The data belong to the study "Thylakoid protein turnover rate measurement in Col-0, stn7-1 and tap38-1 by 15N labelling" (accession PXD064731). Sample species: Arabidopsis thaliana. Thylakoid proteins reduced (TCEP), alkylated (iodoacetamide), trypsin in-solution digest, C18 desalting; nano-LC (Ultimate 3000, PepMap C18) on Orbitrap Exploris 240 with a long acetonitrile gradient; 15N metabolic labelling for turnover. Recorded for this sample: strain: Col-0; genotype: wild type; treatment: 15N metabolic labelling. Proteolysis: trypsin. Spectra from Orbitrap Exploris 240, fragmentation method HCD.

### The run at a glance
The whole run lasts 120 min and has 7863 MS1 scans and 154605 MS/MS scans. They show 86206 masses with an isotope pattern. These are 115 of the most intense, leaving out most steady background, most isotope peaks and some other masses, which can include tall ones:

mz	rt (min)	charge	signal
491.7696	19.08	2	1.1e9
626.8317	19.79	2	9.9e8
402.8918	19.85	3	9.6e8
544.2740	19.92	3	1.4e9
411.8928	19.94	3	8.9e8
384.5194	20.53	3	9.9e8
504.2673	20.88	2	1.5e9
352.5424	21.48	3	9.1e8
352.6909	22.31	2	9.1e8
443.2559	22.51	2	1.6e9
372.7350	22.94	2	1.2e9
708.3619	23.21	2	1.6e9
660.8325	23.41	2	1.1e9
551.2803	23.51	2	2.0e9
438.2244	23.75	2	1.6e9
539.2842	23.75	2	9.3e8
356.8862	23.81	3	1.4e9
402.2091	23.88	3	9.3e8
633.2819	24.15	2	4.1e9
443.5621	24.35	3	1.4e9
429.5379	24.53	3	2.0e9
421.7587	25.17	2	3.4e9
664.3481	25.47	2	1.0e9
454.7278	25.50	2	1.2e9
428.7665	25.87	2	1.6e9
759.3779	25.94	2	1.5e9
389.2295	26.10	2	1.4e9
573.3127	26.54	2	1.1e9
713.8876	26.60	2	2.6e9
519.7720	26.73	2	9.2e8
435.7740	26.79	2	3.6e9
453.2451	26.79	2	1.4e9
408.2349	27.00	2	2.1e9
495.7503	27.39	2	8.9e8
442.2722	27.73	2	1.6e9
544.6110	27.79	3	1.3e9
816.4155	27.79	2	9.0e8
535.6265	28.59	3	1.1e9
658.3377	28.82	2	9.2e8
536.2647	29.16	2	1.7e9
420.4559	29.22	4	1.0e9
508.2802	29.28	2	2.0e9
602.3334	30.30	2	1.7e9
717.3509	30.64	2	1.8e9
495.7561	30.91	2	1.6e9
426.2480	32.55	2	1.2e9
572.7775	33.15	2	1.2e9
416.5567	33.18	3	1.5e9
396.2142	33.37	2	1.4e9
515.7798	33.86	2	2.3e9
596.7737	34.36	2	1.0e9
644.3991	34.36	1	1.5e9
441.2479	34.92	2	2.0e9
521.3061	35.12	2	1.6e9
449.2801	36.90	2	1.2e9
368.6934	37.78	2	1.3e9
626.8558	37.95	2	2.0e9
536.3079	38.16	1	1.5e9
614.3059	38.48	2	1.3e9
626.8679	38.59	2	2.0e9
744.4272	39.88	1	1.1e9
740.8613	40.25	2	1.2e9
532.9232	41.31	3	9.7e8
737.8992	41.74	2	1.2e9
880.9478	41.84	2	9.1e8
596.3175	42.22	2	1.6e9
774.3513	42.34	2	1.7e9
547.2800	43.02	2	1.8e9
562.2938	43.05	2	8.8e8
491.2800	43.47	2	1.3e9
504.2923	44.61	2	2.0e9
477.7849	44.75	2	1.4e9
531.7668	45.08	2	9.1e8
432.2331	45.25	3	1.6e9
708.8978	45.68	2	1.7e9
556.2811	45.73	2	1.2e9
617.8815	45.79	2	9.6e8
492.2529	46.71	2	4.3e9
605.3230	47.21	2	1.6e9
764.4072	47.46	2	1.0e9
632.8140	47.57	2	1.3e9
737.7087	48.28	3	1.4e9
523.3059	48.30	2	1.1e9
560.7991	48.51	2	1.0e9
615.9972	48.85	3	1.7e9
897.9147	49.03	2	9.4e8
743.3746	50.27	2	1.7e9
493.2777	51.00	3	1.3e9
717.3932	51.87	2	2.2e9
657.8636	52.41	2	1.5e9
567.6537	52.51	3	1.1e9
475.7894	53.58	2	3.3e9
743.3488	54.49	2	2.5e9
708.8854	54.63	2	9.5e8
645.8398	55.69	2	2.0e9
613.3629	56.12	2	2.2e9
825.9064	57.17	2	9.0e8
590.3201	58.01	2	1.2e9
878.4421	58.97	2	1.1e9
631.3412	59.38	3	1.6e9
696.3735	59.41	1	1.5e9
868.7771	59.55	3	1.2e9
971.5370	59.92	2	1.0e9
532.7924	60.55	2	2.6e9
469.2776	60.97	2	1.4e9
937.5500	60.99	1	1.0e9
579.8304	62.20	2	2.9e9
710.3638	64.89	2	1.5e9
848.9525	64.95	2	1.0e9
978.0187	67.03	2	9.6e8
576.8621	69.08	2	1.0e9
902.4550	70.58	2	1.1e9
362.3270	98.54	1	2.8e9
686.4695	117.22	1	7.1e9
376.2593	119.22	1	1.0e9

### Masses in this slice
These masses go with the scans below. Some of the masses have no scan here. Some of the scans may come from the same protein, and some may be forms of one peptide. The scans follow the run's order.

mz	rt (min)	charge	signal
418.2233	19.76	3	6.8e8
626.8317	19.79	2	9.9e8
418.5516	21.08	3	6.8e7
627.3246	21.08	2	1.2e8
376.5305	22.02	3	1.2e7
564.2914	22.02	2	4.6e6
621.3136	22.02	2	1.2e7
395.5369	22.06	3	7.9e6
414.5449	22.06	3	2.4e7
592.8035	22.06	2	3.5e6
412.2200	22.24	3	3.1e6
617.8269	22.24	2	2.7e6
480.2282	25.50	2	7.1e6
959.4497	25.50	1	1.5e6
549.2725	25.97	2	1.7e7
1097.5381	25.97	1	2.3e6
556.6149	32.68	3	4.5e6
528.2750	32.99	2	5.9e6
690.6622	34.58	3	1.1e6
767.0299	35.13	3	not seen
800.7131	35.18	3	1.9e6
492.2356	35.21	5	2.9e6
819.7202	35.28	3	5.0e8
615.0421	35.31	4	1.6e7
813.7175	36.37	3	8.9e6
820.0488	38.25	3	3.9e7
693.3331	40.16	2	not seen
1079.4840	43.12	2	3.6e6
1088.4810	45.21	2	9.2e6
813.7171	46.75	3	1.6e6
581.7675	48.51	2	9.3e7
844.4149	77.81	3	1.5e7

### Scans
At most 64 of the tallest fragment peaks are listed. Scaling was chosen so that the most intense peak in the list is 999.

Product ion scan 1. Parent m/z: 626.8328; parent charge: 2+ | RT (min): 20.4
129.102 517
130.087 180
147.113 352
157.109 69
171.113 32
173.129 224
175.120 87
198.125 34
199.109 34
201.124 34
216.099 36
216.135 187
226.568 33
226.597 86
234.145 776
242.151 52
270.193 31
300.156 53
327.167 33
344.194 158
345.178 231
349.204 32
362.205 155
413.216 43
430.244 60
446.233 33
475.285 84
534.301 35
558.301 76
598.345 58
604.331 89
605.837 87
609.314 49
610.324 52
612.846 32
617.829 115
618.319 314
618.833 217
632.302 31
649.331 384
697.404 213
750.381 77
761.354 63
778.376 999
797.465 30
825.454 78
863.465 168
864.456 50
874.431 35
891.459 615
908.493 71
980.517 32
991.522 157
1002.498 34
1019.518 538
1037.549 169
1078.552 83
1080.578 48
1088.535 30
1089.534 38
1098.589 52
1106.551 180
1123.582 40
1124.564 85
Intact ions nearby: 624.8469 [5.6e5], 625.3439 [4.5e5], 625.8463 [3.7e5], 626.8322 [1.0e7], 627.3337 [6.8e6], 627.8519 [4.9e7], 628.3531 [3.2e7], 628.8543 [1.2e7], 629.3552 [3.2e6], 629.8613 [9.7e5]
Best hit: RLTYDEIQSK
Estimated confidence: near certain, 99%
Protein: Oxygen-evolving enhancer protein 1-1, chloroplastic (PSBO1, P23321) (or a close relative)
Fragment matches: y1-H2O+ = 129.102, y1-NH3+ = 130.087, y1+ = 147.113, int. QS = 216.099, y2-H2O+ = 216.135, y2+ = 234.145, int. IQ = 242.151, b2+ = 270.193, y3-H2O+ = 344.194, y3-NH3+ = 345.178, y3+ = 362.205, b7++ = 446.233, y4+ = 475.285, b4+ = 534.301, y5+ = 604.331, p-H2O++ = 617.829, p-NH3++ = 618.319, b5-NH3+ = 632.302, b5+ = 649.331, a6+ = 750.381, b6-NH3+ = 761.354, b6+ = 778.376, a7+ = 863.465, b7-NH3+ = 874.431, b7+ = 891.459, a8+ = 991.522, b8-NH3+ = 1002.498, b8+ = 1019.518, y9-H2O+ = 1078.552, b9-H2O+ = 1088.535, b9-H2O+ M+1 = 1089.534, b9+ = 1106.551

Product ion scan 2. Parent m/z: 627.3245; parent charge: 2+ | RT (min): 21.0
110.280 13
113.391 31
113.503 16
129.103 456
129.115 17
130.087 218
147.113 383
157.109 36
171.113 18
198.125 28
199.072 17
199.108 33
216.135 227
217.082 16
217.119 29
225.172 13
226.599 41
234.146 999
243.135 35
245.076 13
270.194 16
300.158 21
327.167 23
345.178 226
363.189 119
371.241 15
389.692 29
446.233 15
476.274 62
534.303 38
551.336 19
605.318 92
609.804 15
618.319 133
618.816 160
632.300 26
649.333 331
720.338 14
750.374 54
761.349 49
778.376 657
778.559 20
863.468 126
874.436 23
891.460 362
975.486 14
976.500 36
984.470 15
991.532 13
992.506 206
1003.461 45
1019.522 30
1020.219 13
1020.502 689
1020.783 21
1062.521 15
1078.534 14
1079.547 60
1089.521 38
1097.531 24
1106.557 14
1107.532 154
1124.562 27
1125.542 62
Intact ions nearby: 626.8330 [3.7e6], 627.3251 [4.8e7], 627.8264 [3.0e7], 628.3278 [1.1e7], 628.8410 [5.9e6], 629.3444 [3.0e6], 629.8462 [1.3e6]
Against scan 1, the neutral mass is about 0.98 Da heavier. Shared peaks include that scan's b2+, b4+, b5+, b6+, b7+, b7++, y1+ and y2+. Shifted by that mass: that scan's b8+ to 1020.502, b9+ to 1107.532, y3+ to 363.189, y4+ to 476.274, y5+ to 605.318.
Best hit: RLTYDEIQ[Deamidated]SK
Estimated confidence: near certain, 99%
Protein: Oxygen-evolving enhancer protein 1-1, chloroplastic (PSBO1, P23321) (or a close relative)
Fragment matches: y1-H2O+ = 129.103, a1+ = 129.115, y1-NH3+ = 130.087, y1+ = 147.113, int. Q[Deamidated]S-H2O = 199.072, y2-H2O+ = 216.135, int. Q[Deamidated]S = 217.082, y2-NH3+ = 217.119, y2+ = 234.146, int. EI = 243.135, int. DE = 245.076, b2+ = 270.194, y3-H2O+ = 345.178, y3+ = 363.189, b3+ = 371.241, b6++ = 389.692, b7++ = 446.233, y4+ = 476.274, b4+ = 534.303, y5+ = 605.318, p-H2O++ = 618.319, p-NH3++ = 618.816, b5-NH3+ = 632.300, b5+ = 649.333, y6+ = 720.338, b6-NH3+ = 761.349, b6+ = 778.376, a7+ = 863.468, b7-NH3+ = 874.436, b7+ = 891.460, a8+ = 992.506, b8+ = 1020.502, a9+ = 1079.547, b9-H2O+ = 1089.521, y9+ = 1097.531, b9+ = 1107.532

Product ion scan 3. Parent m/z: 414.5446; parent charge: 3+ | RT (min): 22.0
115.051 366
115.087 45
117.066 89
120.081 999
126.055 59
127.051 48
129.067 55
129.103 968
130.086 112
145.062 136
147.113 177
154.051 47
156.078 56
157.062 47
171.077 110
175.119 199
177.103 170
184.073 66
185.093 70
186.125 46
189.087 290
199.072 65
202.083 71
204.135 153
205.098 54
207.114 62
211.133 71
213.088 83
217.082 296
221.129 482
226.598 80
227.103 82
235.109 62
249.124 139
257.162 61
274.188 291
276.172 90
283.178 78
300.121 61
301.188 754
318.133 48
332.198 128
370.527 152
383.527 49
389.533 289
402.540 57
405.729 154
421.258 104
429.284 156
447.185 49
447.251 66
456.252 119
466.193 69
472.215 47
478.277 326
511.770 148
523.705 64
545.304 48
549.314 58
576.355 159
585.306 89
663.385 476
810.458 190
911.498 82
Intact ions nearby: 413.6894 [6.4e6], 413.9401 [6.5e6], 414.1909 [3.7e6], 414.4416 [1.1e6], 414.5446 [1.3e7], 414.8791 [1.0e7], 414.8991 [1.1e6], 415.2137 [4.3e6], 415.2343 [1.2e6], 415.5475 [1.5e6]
Best hit: GGSETFSFKPGK
Estimated confidence: near certain, 99%
Protein: Oxygen-evolving enhancer protein 1-1, chloroplastic (PSBO1, P23321)
Fragment matches: b2+ = 115.051, int. GS-CO = 117.066, F immonium = 120.081, int. GS-H2O = 127.051, y1-H2O+ = 129.103, y1-NH3+ = 130.086, int. GS = 145.062, y1+ = 147.113, b3-H2O+ = 184.073, y2-H2O+ = 186.125, int. SE-CO = 189.087, int. SE-H2O = 199.072, b3+ = 202.083, y2+ = 204.135, int. FS-CO = 207.114, int. SE = 217.082, int. TF-CO = 221.129, int. FS = 235.109, int. TF = 249.124, int. FK = 276.172, y3-H2O+ = 283.178, int. SET-H2O = 300.121, y3+ = 301.188, int. SET = 318.133, y6++ = 332.198, y7++ = 405.729, y4+ = 429.284, y8-H2O++ = 447.251, y8++ = 456.252, y9-H2O++ = 511.770, y5+ = 576.355, y6+ = 663.385, y7+ = 810.458, y8+ = 911.498

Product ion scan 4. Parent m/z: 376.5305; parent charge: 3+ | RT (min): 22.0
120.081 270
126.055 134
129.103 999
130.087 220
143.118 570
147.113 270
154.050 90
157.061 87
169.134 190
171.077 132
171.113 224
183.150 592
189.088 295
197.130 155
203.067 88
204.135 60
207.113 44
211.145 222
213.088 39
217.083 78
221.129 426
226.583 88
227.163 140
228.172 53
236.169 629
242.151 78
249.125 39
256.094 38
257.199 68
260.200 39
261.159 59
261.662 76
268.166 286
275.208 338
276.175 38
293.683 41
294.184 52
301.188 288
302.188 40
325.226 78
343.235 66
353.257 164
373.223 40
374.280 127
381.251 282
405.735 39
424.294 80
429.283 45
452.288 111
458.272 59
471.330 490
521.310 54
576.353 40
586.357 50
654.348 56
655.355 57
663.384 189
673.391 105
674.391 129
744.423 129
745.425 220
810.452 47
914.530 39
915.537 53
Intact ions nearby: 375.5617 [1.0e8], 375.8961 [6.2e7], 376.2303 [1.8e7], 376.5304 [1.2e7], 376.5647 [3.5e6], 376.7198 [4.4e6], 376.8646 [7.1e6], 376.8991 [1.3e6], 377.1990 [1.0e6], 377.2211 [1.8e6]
Against scan 3, this peptide measures about 114.04 Da lighter. Recurring here: scan 3's y1+, y2+, y3+, y4+, y5+, y6+ and y7+.
Best hit: SETFSFKPGK
Estimated confidence: near certain, 99%
Protein: Oxygen-evolving enhancer protein 1-1, chloroplastic (PSBO1, P23321)
Fragment matches: F immonium = 120.081, y1-H2O+ = 129.103, y1-NH3+ = 130.087, y1+ = 147.113, a2+ = 189.088, y2+ = 204.135, b2+ = 217.083, y3+ = 301.188, y4+ = 429.283, y5+ = 576.353, y6+ = 663.384, y7+ = 810.452

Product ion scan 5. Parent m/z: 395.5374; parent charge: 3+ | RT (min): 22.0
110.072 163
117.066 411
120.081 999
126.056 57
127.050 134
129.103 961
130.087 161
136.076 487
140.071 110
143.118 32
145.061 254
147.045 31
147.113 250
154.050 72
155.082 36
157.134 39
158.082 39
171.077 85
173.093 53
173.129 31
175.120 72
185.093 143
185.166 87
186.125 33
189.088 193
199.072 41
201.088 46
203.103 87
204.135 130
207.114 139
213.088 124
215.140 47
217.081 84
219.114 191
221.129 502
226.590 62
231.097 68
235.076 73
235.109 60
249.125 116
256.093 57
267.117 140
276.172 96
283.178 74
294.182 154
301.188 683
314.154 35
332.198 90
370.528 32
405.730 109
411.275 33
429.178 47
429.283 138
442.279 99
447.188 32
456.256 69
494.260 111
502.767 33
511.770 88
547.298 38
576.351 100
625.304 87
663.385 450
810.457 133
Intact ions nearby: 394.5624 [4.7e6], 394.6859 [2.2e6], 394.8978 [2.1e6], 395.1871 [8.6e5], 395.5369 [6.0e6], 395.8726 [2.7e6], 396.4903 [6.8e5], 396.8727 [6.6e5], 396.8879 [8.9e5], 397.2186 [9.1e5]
Against scan 4, this peptide measures about 57.02 Da heavier. The peaks in common include scan 4's y1+, y2+, y3+, y4+, y5+, y6+ and y7+.
Best hit: GSETFSFKPGK
Estimated confidence: near certain, 99%
Protein: Oxygen-evolving enhancer protein 1-1, chloroplastic (PSBO1, P23321)
Fragment matches: a2+ = 117.066, F immonium = 120.081, b2-H2O+ = 127.050, y1-H2O+ = 129.103, y1-NH3+ = 130.087, b2+ = 145.061, y1+ = 147.113, int. PG = 155.082, y2-H2O+ = 186.125, int. SE-CO = 189.088, int. SE-H2O = 199.072, int. ET-CO = 203.103, y2+ = 204.135, int. FS-CO = 207.114, int. ET-H2O = 213.088, int. SE = 217.081, int. TF-CO = 221.129, int. ET = 231.097, int. FS = 235.109, int. TF = 249.125, b3-H2O+ = 256.093, int. FK = 276.172, y3-H2O+ = 283.178, y3+ = 301.188, y6++ = 332.198, y7++ = 405.730, y4-H2O+ = 411.275, y4+ = 429.283, y8++ = 456.256, y9-H2O++ = 511.770, y5+ = 576.351, y6+ = 663.385, y7+ = 810.457

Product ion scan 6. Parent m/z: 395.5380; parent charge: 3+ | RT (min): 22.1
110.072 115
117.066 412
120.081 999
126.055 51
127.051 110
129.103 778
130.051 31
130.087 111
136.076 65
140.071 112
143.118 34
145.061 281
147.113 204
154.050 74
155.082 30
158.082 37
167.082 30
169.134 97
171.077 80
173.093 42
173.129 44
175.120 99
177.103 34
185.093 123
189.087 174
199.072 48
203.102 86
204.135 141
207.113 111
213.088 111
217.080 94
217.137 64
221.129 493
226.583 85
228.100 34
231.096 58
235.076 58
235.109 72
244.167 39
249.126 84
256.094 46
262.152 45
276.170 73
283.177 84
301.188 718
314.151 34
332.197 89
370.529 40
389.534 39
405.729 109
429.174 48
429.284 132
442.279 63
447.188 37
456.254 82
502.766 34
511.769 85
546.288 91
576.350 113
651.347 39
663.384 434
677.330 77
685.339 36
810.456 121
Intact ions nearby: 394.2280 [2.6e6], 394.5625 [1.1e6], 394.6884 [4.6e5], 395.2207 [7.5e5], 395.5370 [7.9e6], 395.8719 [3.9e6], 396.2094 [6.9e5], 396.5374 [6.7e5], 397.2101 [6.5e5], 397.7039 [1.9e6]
Same precursor as scan 5 and at about the same time. The peaks in common include that scan's y3+, y4+, y5+, y6+, y6++, y7+, y7++ and y8++.
Best hit: GSETFSFKPGK
Estimated confidence: near certain, 99%
Protein: Oxygen-evolving enhancer protein 1-1, chloroplastic (PSBO1, P23321)
Fragment matches: a2+ = 117.066, F immonium = 120.081, b2-H2O+ = 127.051, y1-H2O+ = 129.103, y1-NH3+ = 130.087, b2+ = 145.061, y1+ = 147.113, int. PG = 155.082, int. SE-CO = 189.087, int. SE-H2O = 199.072, int. ET-CO = 203.102, y2+ = 204.135, int. FS-CO = 207.113, int. ET-H2O = 213.088, int. SE = 217.080, int. TF-CO = 221.129, int. ET = 231.096, int. FS = 235.109, int. TF = 249.126, b3-H2O+ = 256.094, int. FK = 276.170, y3-H2O+ = 283.177, y3+ = 301.188, y6++ = 332.197, p-H2O+++ = 389.534, y7++ = 405.729, y4+ = 429.284, y8++ = 456.254, y9-H2O++ = 511.769, y5+ = 576.350, y6+ = 663.384, y7+ = 810.456

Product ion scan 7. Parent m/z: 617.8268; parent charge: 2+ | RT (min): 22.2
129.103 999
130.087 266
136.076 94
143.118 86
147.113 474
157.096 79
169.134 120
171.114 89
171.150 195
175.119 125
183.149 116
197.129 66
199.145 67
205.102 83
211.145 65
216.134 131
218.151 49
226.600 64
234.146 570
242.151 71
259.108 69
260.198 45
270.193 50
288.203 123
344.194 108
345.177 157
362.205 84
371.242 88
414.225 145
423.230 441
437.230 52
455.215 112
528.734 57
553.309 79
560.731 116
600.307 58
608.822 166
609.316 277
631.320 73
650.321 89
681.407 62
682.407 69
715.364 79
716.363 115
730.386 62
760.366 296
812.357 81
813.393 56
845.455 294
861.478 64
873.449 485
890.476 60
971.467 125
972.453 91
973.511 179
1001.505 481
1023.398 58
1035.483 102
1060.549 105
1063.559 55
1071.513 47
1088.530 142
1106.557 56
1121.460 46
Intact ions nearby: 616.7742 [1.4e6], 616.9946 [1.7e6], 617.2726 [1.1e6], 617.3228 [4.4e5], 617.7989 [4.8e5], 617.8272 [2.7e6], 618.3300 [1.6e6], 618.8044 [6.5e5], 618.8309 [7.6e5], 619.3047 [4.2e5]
Relative to scan 1, this peptide measures about 18.01 Da lighter. The peaks in common include that scan's b2+, y1+, y2+ and y3+. Moved by the same mass, divided by the ion's charge: that scan's b5+ to 631.320, b6+ to 760.366, b7+ to 873.449, b7++ to 437.230, b8+ to 1001.505.
Best hit: RLTYD[Dehydrated]EIQSK
Estimated confidence: very likely, 85%
Protein: Oxygen-evolving enhancer protein 1-1, chloroplastic (PSBO1, P23321) (or a close relative)
Fragment matches: y1-H2O+ = 129.103, y1-NH3+ = 130.087, Y immonium = 136.076, y1+ = 147.113, y2-H2O+ = 216.134, y2+ = 234.146, int. IQ = 242.151, b2+ = 270.193, y3-H2O+ = 344.194, y3-NH3+ = 345.177, y3+ = 362.205, b3+ = 371.242, b7++ = 437.230, p-H2O++ = 608.822, p-NH3++ = 609.316, b5+ = 631.320, b6+ = 760.366, a7+ = 845.455, b7+ = 873.449, a8+ = 973.511, b8+ = 1001.505, a9+ = 1060.549, b9-NH3+ = 1071.513, b9+ = 1088.530

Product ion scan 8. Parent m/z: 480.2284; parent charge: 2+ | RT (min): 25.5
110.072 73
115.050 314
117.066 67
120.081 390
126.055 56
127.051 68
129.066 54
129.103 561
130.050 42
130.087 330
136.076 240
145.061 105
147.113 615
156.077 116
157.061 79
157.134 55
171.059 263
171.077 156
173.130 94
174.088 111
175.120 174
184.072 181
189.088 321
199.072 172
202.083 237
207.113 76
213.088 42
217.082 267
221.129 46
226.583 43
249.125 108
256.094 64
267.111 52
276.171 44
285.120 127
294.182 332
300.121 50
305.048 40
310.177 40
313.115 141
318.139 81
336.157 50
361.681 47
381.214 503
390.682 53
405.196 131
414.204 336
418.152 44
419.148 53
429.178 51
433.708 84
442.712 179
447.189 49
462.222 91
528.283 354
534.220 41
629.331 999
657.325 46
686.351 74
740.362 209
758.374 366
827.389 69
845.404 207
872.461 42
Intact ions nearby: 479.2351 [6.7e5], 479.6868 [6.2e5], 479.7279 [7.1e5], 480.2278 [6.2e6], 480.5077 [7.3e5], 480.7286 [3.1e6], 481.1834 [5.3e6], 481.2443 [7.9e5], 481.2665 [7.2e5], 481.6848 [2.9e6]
Relative to scan 3, the neutral mass is about 282.17 Da lighter. The peaks in common include scan 3's b2+, b3+ and y1+. Shifted by that mass: scan 3's y5+ to 294.182 (y2+ here), y6+ to 381.214 (y3+ here), y7+ to 528.283 (y4+ here), y8+ to 629.331 (y5+ here).
Best hit: GGSETFSFK
Estimated confidence: near certain, 99%
Protein: Oxygen-evolving enhancer protein 1-1, chloroplastic (PSBO1, P23321) (or a close relative)
Fragment matches: b2+ = 115.050, int. GS-CO = 117.066, F immonium = 120.081, int. GS-H2O = 127.051, y1-H2O+ = 129.103, y1-NH3+ = 130.087, int. GS = 145.061, y1+ = 147.113, a3+ = 174.088, b3-H2O+ = 184.072, int. SE-CO = 189.088, int. SE-H2O = 199.072, b3+ = 202.083, int. SE = 217.082, int. TF-CO = 221.129, int. TF = 249.125, y2-H2O+ = 276.171, y2+ = 294.182, b4-H2O+ = 313.115, int. TFS = 336.157, y3+ = 381.214, y7-H2O++ = 414.204, y8-H2O++ = 442.712, y4+ = 528.283, y5+ = 629.331, y6-H2O+ = 740.362, y6+ = 758.374, y7-H2O+ = 827.389, y7+ = 845.404

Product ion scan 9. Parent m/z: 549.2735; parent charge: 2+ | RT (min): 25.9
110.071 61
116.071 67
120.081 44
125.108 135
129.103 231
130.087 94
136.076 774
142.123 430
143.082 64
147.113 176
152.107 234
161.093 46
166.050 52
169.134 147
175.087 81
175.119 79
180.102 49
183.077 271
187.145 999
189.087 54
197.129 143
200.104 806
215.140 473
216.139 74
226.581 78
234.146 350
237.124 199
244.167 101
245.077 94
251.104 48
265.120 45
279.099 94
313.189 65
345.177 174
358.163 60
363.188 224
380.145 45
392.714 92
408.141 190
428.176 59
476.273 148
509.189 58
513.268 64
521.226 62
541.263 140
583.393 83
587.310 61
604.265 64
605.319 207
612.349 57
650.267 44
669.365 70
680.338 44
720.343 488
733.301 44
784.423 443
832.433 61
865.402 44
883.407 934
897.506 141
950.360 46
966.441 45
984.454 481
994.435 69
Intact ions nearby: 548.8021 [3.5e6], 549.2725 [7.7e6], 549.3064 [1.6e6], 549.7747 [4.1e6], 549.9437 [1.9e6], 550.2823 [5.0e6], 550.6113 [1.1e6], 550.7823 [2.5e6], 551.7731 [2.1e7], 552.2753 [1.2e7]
Relative to scan 2, the neutral mass is about 156.10 Da lighter. Recurring here: that scan's y1+, y2+, y3+, y4+, y5+ and y6+. Shifted by that mass: scan 2's b3+ to 215.140 (b2+ here).
Best hit: LTYDEIQ[Deamidated]SK
Estimated confidence: near certain, 99%
Protein: Oxygen-evolving enhancer protein 1-1, chloroplastic (PSBO1, P23321) (or a close relative)
Fragment matches: y1-H2O+ = 129.103, y1-NH3+ = 130.087, Y immonium = 136.076, y1+ = 147.113, a2+ = 187.145, b2-H2O+ = 197.129, b2+ = 215.140, y2+ = 234.146, int. TY-CO = 237.124, int. DE = 245.077, int. YD-CO = 251.104, int. TY = 265.120, int. YD = 279.099, y3-H2O+ = 345.177, int. DEI = 358.163, y3+ = 363.188, int. TYD = 380.145, int. YDE = 408.141, y4+ = 476.273, int. TYDE = 509.189, int. YDEI = 521.226, y5-H2O+ = 587.310, b5-H2O+ = 604.265, y5+ = 605.319, y6+ = 720.343, y7-H2O+ = 865.402, y7+ = 883.407, y8-H2O+ = 966.441, y8+ = 984.454

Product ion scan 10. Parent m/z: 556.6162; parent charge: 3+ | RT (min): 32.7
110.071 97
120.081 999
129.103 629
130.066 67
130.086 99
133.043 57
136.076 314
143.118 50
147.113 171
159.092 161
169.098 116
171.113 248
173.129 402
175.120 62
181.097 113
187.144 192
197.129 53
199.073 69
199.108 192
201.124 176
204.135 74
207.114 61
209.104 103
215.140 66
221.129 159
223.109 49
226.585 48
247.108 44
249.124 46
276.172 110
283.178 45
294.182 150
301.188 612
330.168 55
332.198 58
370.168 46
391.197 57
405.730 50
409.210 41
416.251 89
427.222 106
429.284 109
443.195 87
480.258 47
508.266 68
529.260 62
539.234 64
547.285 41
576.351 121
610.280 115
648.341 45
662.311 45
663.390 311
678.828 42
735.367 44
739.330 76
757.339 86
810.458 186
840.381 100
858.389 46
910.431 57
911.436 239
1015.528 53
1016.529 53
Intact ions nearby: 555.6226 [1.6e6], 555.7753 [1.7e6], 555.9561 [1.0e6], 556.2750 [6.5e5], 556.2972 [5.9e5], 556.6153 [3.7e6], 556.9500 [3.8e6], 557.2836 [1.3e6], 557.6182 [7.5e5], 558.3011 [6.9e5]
Against scan 3, this peptide measures about 426.21 Da heavier. Shared peaks include that scan's y2+, y3+, y4+, y5+, y6+, y6++, y7+ and y7++.
Best hit: PTIDGGSETFSFKPGK
Estimated confidence: near certain, 99%
Protein: Oxygen-evolving enhancer protein 1-1, chloroplastic (PSBO1, P23321)
Fragment matches: F immonium = 120.081, y1-H2O+ = 129.103, y1-NH3+ = 130.086, y1+ = 147.113, a2+ = 171.113, b2-H2O+ = 181.097, int. TI-CO = 187.144, int. TI-H2O = 197.129, b2+ = 199.108, y2+ = 204.135, int. TI = 215.140, int. TF-CO = 221.129, int. TF = 249.124, int. FK = 276.172, y3-H2O+ = 283.178, b3-H2O+ = 294.182, y3+ = 301.188, int. TID = 330.168, y6++ = 332.198, y7++ = 405.730, b4-H2O+ = 409.210, b4+ = 427.222, y4+ = 429.284, y5+ = 576.351, b7-H2O+ = 610.280, y6+ = 663.390, y13++ = 678.828, y14++ = 735.367, b8-H2O+ = 739.330, b8+ = 757.339, y7+ = 810.458, b9-H2O+ = 840.381, b9+ = 858.389

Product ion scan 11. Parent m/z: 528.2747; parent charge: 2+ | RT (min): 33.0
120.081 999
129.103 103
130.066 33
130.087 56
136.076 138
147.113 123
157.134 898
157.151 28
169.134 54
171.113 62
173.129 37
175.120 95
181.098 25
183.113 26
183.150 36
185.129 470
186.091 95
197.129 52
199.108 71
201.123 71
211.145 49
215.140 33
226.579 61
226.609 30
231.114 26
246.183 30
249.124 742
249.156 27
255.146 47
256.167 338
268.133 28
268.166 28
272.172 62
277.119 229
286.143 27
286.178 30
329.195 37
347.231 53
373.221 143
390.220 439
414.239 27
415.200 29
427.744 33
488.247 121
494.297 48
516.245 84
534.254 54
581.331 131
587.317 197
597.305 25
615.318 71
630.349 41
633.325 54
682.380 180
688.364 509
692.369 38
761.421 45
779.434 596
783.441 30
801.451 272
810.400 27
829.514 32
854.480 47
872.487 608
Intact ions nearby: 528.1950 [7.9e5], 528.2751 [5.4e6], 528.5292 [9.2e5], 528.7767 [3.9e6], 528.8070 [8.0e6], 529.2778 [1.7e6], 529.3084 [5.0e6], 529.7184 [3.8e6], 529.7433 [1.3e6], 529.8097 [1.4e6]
Best hit: FEPTSFTVK
Estimated confidence: near certain, 99%
Protein: Oxygen-evolving enhancer protein 1-1, chloroplastic (PSBO1, P23321) (or a close relative)
Fragment matches: F immonium = 120.081, y1-H2O+ = 129.103, y1-NH3+ = 130.087, y1+ = 147.113, y2+ = 246.183, a2+ = 249.124, b2+ = 277.119, int. PTS = 286.143, y3+ = 347.231, y7++ = 390.220, y4+ = 494.297, int. PTSFT = 534.254, y5+ = 581.331, int. PTSFTV = 633.325, y6+ = 682.380, y7-H2O+ = 761.421, y7+ = 779.434

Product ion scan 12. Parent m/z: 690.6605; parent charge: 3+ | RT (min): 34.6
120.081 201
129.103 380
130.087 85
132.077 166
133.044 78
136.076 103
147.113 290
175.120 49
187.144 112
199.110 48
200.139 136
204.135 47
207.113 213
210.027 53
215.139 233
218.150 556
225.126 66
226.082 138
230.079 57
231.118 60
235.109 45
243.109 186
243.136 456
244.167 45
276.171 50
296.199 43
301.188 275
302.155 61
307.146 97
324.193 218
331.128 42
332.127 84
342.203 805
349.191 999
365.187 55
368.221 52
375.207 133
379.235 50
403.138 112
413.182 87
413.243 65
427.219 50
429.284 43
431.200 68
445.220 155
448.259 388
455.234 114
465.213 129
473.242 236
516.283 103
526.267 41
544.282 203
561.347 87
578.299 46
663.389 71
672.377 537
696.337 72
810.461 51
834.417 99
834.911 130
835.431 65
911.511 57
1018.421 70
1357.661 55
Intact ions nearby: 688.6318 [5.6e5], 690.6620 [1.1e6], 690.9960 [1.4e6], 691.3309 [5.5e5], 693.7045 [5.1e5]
Against scan 10, the neutral mass is about 402.13 Da heavier. The peaks in common include scan 10's y1+, y2+, y3+, y4+, y6+ and y7+.
Best hit: NQC[Carbamidomethyl]PTIDGGSETFSFKPGK
Estimated confidence: near certain, 99%
Protein: Oxygen-evolving enhancer protein 1-1, chloroplastic (PSBO1, P23321)
Fragment matches: F immonium = 120.081, y1-H2O+ = 129.103, y1-NH3+ = 130.087, C(cam) immonium = 133.044, y1+ = 147.113, y2+ = 204.135, b2-NH3+ = 226.082, b2+ = 243.109, y3+ = 301.188, b3+ = 403.138, y4+ = 429.284, y6+ = 663.389, y7+ = 810.461, y16++ = 834.417, y16++ M+1 = 834.911, y8+ = 911.511

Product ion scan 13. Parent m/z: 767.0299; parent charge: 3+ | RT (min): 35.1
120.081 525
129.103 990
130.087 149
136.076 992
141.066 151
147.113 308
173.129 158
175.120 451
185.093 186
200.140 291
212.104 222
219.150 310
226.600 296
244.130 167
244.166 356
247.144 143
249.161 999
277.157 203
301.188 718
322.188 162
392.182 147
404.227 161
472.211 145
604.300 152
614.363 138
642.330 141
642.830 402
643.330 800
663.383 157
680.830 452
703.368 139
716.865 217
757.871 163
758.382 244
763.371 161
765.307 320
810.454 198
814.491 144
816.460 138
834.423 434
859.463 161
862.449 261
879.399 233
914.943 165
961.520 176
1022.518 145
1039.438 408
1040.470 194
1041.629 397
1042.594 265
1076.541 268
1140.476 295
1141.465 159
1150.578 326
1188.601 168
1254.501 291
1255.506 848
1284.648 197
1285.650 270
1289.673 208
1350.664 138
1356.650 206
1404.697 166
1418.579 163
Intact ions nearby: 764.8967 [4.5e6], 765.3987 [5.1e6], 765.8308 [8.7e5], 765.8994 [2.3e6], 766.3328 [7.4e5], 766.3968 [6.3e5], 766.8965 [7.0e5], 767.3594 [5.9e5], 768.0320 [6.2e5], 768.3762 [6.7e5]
Against scan 12, this peptide measures about 229.11 Da heavier. Shared peaks include that scan's y1+, y3+, y6+, y7+ and y16++. Shifted by that mass: that scan's b2+ to 472.211 (b5+ here).
Best hit: GTANQC[Carbamidomethyl]PTIDGGSETFSFKPGK
Estimated confidence: very likely, 90%
Protein: Oxygen-evolving enhancer protein 1-1, chloroplastic (PSBO1, P23321)
Fragment matches: F immonium = 120.081, y1-H2O+ = 129.103, y1-NH3+ = 130.087, b2-H2O+ = 141.066, y1+ = 147.113, b3-H2O+ = 212.104, y3+ = 301.188, b5+ = 472.211, y6+ = 663.383, y7+ = 810.454, y16++ = 834.423, y13+ = 1356.650

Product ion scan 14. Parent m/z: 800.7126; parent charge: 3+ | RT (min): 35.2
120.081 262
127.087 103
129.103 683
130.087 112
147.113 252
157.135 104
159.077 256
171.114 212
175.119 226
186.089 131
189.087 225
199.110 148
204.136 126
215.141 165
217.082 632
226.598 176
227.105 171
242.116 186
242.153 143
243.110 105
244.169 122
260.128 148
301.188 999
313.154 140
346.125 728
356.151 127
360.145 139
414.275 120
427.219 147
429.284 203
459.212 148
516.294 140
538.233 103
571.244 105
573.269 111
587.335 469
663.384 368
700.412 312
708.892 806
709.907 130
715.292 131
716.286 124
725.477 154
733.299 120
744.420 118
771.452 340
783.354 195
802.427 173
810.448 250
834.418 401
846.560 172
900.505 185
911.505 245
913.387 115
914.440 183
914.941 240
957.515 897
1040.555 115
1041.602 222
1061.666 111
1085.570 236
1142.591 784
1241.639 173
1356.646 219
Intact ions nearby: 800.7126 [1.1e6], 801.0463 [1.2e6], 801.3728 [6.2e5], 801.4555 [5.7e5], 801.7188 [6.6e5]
Relative to scan 13, the neutral mass is about 101.05 Da heavier. Recurring here: that scan's y1+, y3+, y6+, y7+, y13+ and y16++. Moved by the same mass: that scan's b5+ to 573.269 (b6+ here).
Best hit: TGTANQC[Carbamidomethyl]PTIDGGSETFSFKPGK
Estimated confidence: near certain, 99%
Protein: Oxygen-evolving enhancer protein 1-1, chloroplastic (PSBO1, P23321)
Fragment matches: F immonium = 120.081, y1-H2O+ = 129.103, y1-NH3+ = 130.087, y1+ = 147.113, b2+ = 159.077, y2+ = 204.136, y4++ = 215.141, b3-H2O+ = 242.116, b3+ = 260.128, y3+ = 301.188, b4-H2O+ = 313.154, int. PTID = 427.219, y4+ = 429.284, b6+ = 573.269, y6+ = 663.384, b7-H2O+ = 715.292, b7+ = 733.299, y7+ = 810.448, y16++ = 834.418, y8+ = 911.505, b9-H2O+ = 913.387, y17++ = 914.440, y17++ M+1 = 914.941, y9+ = 1040.555, y12+ = 1241.639, y13+ = 1356.646

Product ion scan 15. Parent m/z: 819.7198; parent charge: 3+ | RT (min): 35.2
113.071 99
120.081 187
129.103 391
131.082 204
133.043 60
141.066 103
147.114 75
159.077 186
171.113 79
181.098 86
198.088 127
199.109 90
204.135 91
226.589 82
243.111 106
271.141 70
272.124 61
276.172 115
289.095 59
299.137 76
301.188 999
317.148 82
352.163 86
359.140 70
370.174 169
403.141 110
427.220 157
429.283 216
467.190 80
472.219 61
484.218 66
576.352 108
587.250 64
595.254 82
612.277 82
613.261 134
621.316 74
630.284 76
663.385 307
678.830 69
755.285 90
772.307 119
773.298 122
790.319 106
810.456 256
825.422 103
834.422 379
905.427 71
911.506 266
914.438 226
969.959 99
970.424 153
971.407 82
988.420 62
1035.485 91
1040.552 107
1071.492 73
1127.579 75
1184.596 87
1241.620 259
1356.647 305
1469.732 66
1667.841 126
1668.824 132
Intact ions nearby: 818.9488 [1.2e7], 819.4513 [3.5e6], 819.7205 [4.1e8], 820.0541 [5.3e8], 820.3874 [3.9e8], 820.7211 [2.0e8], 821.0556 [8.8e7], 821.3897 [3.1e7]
Compared with scan 14, the neutral mass is about 57.02 Da heavier. Recurring here: scan 14's y6+, y7+, y8+, y9+, y12+, y13+, y16++ and y17++. Moved by the same mass: that scan's b3+ to 317.148 (b4+ here), b6+ to 630.284 (b7+ here), b7+ to 790.319 (b8+ here).
Best hit: GTGTANQC[Carbamidomethyl]PTIDGGSETFSFKPGK
Estimated confidence: near certain, 99%
Protein: Oxygen-evolving enhancer protein 1-1, chloroplastic (PSBO1, P23321)
Fragment matches: F immonium = 120.081, y1-H2O+ = 129.103, a2+ = 131.082, C(cam) immonium = 133.043, b2-H2O+ = 141.066, y1+ = 147.114, b2+ = 159.077, int. PT-CO = 171.113, int. PT-H2O = 181.098, b3-H2O+ = 198.088, int. PT = 199.109, y2+ = 204.135, int. NQ = 243.111, int. FK = 276.172, b4-H2O+ = 299.137, y3+ = 301.188, b4+ = 317.148, int. C[Carbamidomethyl]PT = 359.140, b5-H2O+ = 370.174, int. NQC[Carbamidomethyl] = 403.141, int. PTID = 427.220, y4+ = 429.283, b6-H2O+ = 484.218, y5+ = 576.352, b7-H2O+ = 612.277, b7-NH3+ = 613.261, y12++ = 621.316, b7+ = 630.284, y6+ = 663.385, y13++ = 678.830, b8-H2O+ = 772.307, b8-NH3+ = 773.298, b8+ = 790.319, y7+ = 810.456, y16-H2O++ = 825.422, y16++ = 834.422, y17-H2O++ = 905.427, y8+ = 911.506, y17++ = 914.438, y18-NH3++ = 969.959, b10+ = 988.420, y19++ = 1035.485, y9+ = 1040.552, y10+ = 1127.579, y11+ = 1184.596, y12+ = 1241.620, y13+ = 1356.647, y14+ = 1469.732, y16+ = 1667.841

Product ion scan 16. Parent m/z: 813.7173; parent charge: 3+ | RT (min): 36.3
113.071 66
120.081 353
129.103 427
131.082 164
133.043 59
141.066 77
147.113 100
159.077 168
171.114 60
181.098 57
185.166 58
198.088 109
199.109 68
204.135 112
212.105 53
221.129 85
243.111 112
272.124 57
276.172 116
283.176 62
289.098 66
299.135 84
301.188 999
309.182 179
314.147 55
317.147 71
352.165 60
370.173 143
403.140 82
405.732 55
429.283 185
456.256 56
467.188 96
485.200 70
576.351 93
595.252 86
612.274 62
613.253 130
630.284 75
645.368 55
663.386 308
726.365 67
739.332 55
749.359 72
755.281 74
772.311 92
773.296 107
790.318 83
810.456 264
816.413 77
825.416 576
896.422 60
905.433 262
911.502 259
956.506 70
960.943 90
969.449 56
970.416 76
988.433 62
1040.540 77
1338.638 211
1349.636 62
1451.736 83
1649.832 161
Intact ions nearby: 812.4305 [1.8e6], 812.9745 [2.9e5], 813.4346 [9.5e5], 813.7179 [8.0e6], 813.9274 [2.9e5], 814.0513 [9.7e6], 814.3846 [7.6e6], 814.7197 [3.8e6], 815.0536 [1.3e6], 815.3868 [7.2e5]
Against scan 15, the neutral mass is about 18.01 Da lighter. Recurring here: that scan's y2+, y3+, y4+, y5+, y6+, y7+, y8+ and y9+. Moved by the same mass, divided by the ion's charge: that scan's y13+ to 1338.638, y14+ to 1451.736, y16+ to 1649.832, y16++ to 825.416, y17++ to 905.433.
Best hit: GTGTANQC[Carbamidomethyl]PTID[Dehydrated]GGSETFSFKPGK
Estimated confidence: likely, 70%
Close rivals: GTGTANQC[Carbamidomethyl]PTIDGGS[Dehydrated]ETFSFKPGK [long shot, 15%]
Positional isomers that this scan does not fully resolve.
Protein: Oxygen-evolving enhancer protein 1-1, chloroplastic (PSBO1, P23321)
Fragment matches (top candidate): F immonium = 120.081, y1-H2O+ = 129.103, a2+ = 131.082, C(cam) immonium = 133.043, b2-H2O+ = 141.066, y1+ = 147.113, b2+ = 159.077, int. PT-CO = 171.114, int. PT-H2O = 181.098, b3-H2O+ = 198.088, int. PT = 199.109, y2+ = 204.135, int. NQ = 243.111, int. FK = 276.172, y3-H2O+ = 283.176, int. QC[Carbamidomethyl] = 289.098, b4-H2O+ = 299.135, y3+ = 301.188, int. ANQ = 314.147, b4+ = 317.147, b5-H2O+ = 370.173, int. NQC[Carbamidomethyl] = 403.140, y7++ = 405.732, y4+ = 429.283, y8++ = 456.256, b6-NH3+ = 485.200, y5+ = 576.351, b7-H2O+ = 612.274, b7-NH3+ = 613.253, b7+ = 630.284, y6-H2O+ = 645.368, y6+ = 663.386, y14++ = 726.365, b8-H2O+ = 772.311, b8-NH3+ = 773.296, b8+ = 790.318, y7+ = 810.456, y16-H2O++ = 816.413, y16++ = 825.416, y17-H2O++ = 896.422, y17++ = 905.433, y8+ = 911.502, y18-NH3++ = 960.943, y18++ = 969.449, b10-H2O+ = 970.416, b10+ = 988.433, y9+ = 1040.540, y13+ = 1338.638, y14+ = 1451.736, y16+ = 1649.832

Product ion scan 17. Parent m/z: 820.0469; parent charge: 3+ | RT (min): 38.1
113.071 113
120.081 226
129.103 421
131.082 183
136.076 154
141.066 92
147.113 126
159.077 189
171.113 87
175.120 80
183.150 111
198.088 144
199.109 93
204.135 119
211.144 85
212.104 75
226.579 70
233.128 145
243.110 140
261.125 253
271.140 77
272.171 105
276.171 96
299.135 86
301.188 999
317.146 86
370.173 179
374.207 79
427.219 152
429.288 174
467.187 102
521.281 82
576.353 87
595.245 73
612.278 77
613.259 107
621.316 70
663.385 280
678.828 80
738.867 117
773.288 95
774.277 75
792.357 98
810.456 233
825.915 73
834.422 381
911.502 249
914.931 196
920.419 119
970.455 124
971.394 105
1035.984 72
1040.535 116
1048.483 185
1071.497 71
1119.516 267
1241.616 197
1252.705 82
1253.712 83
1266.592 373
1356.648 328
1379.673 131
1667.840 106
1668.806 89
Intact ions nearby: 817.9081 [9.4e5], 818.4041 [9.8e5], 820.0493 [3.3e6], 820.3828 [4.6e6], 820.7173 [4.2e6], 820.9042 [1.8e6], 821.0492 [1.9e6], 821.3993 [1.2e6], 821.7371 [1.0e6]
Against scan 15, the neutral mass is about 0.98 Da heavier. Recurring here: scan 15's y8+, y9+, y12+, y12++, y13+, y13++, y16+ and y16++. Moved by the same mass, divided by the ion's charge: that scan's y19++ to 1035.984.
Best hit: GTGTAN[Deamidated]QC[Carbamidomethyl]PTIDGGSETFSFKPGK
Estimated confidence: toss-up, 55%
Close rivals: GTGTANQ[Deamidated]C[Carbamidomethyl]PTIDGGSETFSFKPGK [toss-up, 40%]
Positional isomers that this scan does not fully resolve.
Protein: Oxygen-evolving enhancer protein 1-1, chloroplastic (PSBO1, P23321)
Fragment matches (top candidate): F immonium = 120.081, y1-H2O+ = 129.103, a2+ = 131.082, b2-H2O+ = 141.066, y1+ = 147.113, b2+ = 159.077, int. PT-CO = 171.113, b3-H2O+ = 198.088, int. PT = 199.109, y2+ = 204.135, int. FK = 276.171, b4-H2O+ = 299.135, y3+ = 301.188, b4+ = 317.146, b5-H2O+ = 370.173, int. PTID = 427.219, y4+ = 429.288, y5+ = 576.353, b7-H2O+ = 613.259, y12++ = 621.316, y6+ = 663.385, y13++ = 678.828, b8-H2O+ = 773.288, b8-NH3+ = 774.277, y7+ = 810.456, y16-NH3++ = 825.915, y16++ = 834.422, y8+ = 911.502, b10-H2O+ = 971.394, y19++ = 1035.984, y9+ = 1040.535, y20++ = 1071.497, y12+ = 1241.616, y13+ = 1356.648, y16+ = 1667.840

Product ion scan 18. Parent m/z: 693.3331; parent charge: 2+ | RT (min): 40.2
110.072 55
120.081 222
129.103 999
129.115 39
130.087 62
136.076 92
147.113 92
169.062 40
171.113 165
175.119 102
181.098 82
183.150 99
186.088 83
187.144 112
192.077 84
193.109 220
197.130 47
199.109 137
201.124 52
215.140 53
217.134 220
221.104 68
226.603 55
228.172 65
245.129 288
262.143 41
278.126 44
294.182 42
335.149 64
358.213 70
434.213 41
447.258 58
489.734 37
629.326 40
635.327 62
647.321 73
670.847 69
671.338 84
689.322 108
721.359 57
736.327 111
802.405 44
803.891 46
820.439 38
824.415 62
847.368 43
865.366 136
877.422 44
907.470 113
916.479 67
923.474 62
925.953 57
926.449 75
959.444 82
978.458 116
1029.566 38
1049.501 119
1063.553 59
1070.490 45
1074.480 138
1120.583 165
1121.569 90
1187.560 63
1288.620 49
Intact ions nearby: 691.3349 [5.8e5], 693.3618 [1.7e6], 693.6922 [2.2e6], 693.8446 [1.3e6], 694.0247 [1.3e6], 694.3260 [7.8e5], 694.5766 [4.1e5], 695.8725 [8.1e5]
Compared with scan 10, this peptide measures about 282.18 Da lighter. The peaks in common include scan 10's b2+ and y1+. Shifted by that mass: that scan's y5+ to 294.182 (y2+ here).
Best hit: PTIDGGSETFSFK
Estimated confidence: near certain, 99%
Protein: Oxygen-evolving enhancer protein 1-1, chloroplastic (PSBO1, P23321) (or a close relative)
Fragment matches: F immonium = 120.081, y1-H2O+ = 129.103, y1-NH3+ = 130.087, y1+ = 147.113, a2+ = 171.113, b2-H2O+ = 181.098, b2+ = 199.109, y2+ = 294.182, y5+ = 629.326, y9+ = 959.444, y10+ = 1074.480, y11+ = 1187.560, y12+ = 1288.620

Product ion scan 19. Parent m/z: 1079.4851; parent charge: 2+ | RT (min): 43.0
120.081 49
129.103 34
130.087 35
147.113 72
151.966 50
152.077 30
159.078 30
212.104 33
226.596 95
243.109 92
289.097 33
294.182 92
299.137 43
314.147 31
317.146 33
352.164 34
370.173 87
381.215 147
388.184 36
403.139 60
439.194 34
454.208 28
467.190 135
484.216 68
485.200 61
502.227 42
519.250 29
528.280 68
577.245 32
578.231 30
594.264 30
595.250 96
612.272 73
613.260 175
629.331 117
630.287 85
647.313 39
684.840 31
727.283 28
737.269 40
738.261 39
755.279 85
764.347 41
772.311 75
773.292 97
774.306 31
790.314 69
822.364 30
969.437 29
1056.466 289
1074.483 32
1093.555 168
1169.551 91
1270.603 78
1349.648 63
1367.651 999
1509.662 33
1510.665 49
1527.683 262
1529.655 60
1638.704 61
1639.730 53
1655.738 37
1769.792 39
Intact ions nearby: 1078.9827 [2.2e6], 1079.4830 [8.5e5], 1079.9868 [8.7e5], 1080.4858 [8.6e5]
Best hit: unknown

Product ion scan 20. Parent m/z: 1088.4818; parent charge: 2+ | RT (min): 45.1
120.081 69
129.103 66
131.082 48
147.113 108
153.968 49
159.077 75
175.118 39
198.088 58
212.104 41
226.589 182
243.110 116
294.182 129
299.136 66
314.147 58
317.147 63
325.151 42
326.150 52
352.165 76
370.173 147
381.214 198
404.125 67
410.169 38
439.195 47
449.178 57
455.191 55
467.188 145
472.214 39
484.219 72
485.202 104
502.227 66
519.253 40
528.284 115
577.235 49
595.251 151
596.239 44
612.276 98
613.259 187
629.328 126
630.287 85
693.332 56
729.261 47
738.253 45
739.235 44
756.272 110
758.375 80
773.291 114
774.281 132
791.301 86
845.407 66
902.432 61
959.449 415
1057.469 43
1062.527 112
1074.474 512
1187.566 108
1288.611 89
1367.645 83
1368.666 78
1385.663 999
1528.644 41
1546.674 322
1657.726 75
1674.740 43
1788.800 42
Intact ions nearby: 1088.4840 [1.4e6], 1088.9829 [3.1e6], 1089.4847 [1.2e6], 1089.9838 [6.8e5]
Relative to scan 15, the neutral mass is about 281.19 Da lighter. The peaks in common include scan 15's b2+, b4+ and y1+.
Best hit: GTGTANQ[Deamidated]C[Carbamidomethyl]PTIDGGSETFSFK
Estimated confidence: likely, 80%
Close rivals: GTGTANQC[Carbamidomethyl]PTIDGGSETFSFK selected as M+1 [long shot, 15%]
Deamidation and a 13C precursor both add about 1 Da.
Protein: Oxygen-evolving enhancer protein 1-1, chloroplastic (PSBO1, P23321) (or a close relative)
Fragment matches (top candidate): F immonium = 120.081, y1-H2O+ = 129.103, a2+ = 131.082, y1+ = 147.113, b2+ = 159.077, b3-H2O+ = 198.088, y2+ = 294.182, b4-H2O+ = 299.136, b4+ = 317.147, b5-H2O+ = 370.173, y3+ = 381.214, int. NQ[Deamidated]C[Carbamidomethyl] = 404.125, b6-H2O+ = 484.219, b6-NH3+ = 485.202, b6+ = 502.227, y4+ = 528.284, b7-H2O+ = 613.259, y5+ = 629.328, y13++ = 693.332, y6+ = 758.375, b8-H2O+ = 773.291, b8-NH3+ = 774.281, b8+ = 791.301, y7+ = 845.407, y8+ = 902.432, y9+ = 959.449, y10+ = 1074.474, y11+ = 1187.566, y12+ = 1288.611, y13-H2O+ = 1367.645, y13+ = 1385.663, y15+ = 1674.740

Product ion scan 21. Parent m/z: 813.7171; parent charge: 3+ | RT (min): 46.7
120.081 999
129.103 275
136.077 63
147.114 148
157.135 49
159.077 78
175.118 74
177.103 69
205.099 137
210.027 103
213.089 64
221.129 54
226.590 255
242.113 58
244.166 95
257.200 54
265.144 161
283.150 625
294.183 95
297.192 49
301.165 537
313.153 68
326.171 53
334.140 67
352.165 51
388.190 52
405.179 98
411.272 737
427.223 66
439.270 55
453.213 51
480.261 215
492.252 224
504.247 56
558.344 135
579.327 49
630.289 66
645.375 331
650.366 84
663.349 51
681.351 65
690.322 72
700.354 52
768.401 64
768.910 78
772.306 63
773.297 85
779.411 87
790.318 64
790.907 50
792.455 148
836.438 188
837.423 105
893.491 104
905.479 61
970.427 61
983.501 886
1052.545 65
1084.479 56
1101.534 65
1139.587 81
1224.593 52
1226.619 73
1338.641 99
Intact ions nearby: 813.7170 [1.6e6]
Best hit: none found

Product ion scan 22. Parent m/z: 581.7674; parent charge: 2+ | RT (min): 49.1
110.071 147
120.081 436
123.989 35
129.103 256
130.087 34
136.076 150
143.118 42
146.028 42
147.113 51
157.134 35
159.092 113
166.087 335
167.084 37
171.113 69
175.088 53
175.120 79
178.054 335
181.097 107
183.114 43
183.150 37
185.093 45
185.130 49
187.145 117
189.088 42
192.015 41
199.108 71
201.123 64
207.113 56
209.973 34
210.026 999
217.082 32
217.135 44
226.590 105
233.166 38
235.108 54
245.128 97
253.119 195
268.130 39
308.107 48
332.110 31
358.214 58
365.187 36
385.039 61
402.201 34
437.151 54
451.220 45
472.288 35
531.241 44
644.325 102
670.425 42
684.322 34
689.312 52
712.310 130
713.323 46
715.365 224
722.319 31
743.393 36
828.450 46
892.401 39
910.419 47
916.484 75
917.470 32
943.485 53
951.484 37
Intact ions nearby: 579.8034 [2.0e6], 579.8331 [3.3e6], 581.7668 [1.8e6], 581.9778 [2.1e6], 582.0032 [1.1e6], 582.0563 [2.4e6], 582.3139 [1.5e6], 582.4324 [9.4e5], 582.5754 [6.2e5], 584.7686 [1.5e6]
Best hit: KFC[Carbamidomethyl]FEPTSF
Estimated confidence: toss-up, 50%
Protein: Oxygen-evolving enhancer protein 1-1, chloroplastic (PSBO1, P23321) (or a close relative), if the peptide is right
Fragment matches: F immonium = 120.081, y1+ = 166.087, y2-H2O+ = 235.108, y2+ = 253.119, int. C[Carbamidomethyl]FE = 437.151, y4+ = 451.220, a5+ = 684.322, b5+ = 712.310, b7-H2O+ = 892.401, b7+ = 910.419

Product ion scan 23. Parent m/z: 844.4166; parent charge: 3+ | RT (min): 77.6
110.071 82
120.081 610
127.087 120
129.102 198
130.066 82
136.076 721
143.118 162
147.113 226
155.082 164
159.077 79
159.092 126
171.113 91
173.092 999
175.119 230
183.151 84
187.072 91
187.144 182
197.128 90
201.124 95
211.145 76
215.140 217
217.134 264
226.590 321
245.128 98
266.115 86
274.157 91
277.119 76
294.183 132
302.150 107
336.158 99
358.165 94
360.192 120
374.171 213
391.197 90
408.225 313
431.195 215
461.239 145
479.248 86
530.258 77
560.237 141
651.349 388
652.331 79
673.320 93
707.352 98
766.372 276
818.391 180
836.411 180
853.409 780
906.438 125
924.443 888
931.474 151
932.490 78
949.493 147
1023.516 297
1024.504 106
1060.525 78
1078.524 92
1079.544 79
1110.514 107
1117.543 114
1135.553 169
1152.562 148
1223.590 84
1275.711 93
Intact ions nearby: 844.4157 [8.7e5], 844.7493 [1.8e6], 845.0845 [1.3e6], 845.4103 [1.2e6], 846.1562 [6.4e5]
Best hit: LTYTLDEIEGPFEVASDGSVNFK
Estimated confidence: near certain, 99%
Protein: Oxygen-evolving enhancer protein 1-1, chloroplastic (PSBO1, P23321)
Fragment matches: F immonium = 120.081, int. GP-CO = 127.087, y1-H2O+ = 129.102, Y immonium = 136.076, int. VA-CO = 143.118, y1+ = 147.113, int. GP = 155.082, int. AS = 159.077, int. VA = 171.113, int. EG = 187.072, a2+ = 187.144, b2-H2O+ = 197.128, b2+ = 215.140, int. PF-CO = 217.134, int. PF = 245.128, int. FE = 277.119, y2+ = 294.183, int. GPF = 302.150, int. LDE = 358.165, b3-H2O+ = 360.192, int. PFE = 374.171, y3-NH3+ = 391.197, y3+ = 408.225, int. EGPF = 431.195, b4-H2O+ = 461.239, b4+ = 479.248, y6+ = 651.349, b6+ = 707.352, y7+ = 766.372, b7-H2O+ = 818.391, b7+ = 836.411, y8+ = 853.409, y9-H2O+ = 906.438, y9+ = 924.443, b8-H2O+ = 931.474, b8+ = 949.493, y10+ = 1023.516, b9-H2O+ = 1060.525, b9+ = 1078.524, b10-H2O+ = 1117.543, b10+ = 1135.553, y11+ = 1152.562

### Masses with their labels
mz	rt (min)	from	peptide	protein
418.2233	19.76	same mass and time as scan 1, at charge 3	RLTYDEIQSK	PSBO1 (or a close relative)
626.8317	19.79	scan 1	RLTYDEIQSK	PSBO1 (or a close relative)
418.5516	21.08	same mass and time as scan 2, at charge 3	RLTYDEIQ[Deamidated]SK	PSBO1 (or a close relative)
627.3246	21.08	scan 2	RLTYDEIQ[Deamidated]SK	PSBO1 (or a close relative)
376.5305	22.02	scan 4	SETFSFKPGK	PSBO1
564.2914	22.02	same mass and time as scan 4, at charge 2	SETFSFKPGK	PSBO1
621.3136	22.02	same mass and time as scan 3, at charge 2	GGSETFSFKPGK	PSBO1
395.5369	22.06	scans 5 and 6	GSETFSFKPGK	PSBO1
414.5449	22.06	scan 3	GGSETFSFKPGK	PSBO1
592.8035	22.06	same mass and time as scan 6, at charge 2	GSETFSFKPGK	PSBO1
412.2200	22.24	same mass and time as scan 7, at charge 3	RLTYD[Dehydrated]EIQSK	PSBO1 (or a close relative)
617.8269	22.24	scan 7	RLTYD[Dehydrated]EIQSK	PSBO1 (or a close relative)
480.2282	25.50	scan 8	GGSETFSFK	PSBO1 (or a close relative)
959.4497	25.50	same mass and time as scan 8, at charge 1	GGSETFSFK	PSBO1 (or a close relative)
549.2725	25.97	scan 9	LTYDEIQ[Deamidated]SK	PSBO1 (or a close relative)
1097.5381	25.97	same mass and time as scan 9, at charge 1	LTYDEIQ[Deamidated]SK	PSBO1 (or a close relative)
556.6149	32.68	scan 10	PTIDGGSETFSFKPGK	PSBO1
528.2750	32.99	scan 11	FEPTSFTVK	PSBO1 (or a close relative)
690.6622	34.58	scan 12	NQC[Carbamidomethyl]PTIDGGSETFSFKPGK	PSBO1
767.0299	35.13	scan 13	GTANQC[Carbamidomethyl]PTIDGGSETFSFKPGK	PSBO1
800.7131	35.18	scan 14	TGTANQC[Carbamidomethyl]PTIDGGSETFSFKPGK	PSBO1
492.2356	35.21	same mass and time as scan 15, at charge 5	GTGTANQC[Carbamidomethyl]PTIDGGSETFSFKPGK	PSBO1
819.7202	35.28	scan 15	GTGTANQC[Carbamidomethyl]PTIDGGSETFSFKPGK	PSBO1
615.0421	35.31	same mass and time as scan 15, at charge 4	GTGTANQC[Carbamidomethyl]PTIDGGSETFSFKPGK	PSBO1
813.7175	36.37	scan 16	GTGTANQC[Carbamidomethyl]PTID[Dehydrated]GGSETFSFKPGK (site uncertain)	PSBO1
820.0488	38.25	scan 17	GTGTAN[Deamidated]QC[Carbamidomethyl]PTIDGGSETFSFKPGK (site uncertain)	PSBO1
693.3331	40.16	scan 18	PTIDGGSETFSFK	PSBO1 (or a close relative)
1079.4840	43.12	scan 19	unknown	-
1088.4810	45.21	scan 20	GTGTANQ[Deamidated]C[Carbamidomethyl]PTIDGGSETFSFK (uncertain)	PSBO1 (or a close relative)
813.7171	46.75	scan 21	unknown	-
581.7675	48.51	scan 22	KFC[Carbamidomethyl]FEPTSF (uncertain)	PSBO1 (or a close relative), if the peptide is right
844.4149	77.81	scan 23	LTYTLDEIEGPFEVASDGSVNFK	PSBO1

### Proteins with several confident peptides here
- Scans 1, 2, 3, 4, 5, 6, 7, 8, 9, 10, 11, 12, 13, 14, 15, 16, 17, 18, 20 and 23: 15 peptides of Oxygen-evolving enhancer protein 1-1, chloroplastic (PSBO1, P23321). These scans cover residues 91-100, 107-130, 138-146 and 167-189 of its 332 residues. 6 of the peptides could also come from a close relative. Scan 22 may belong here too.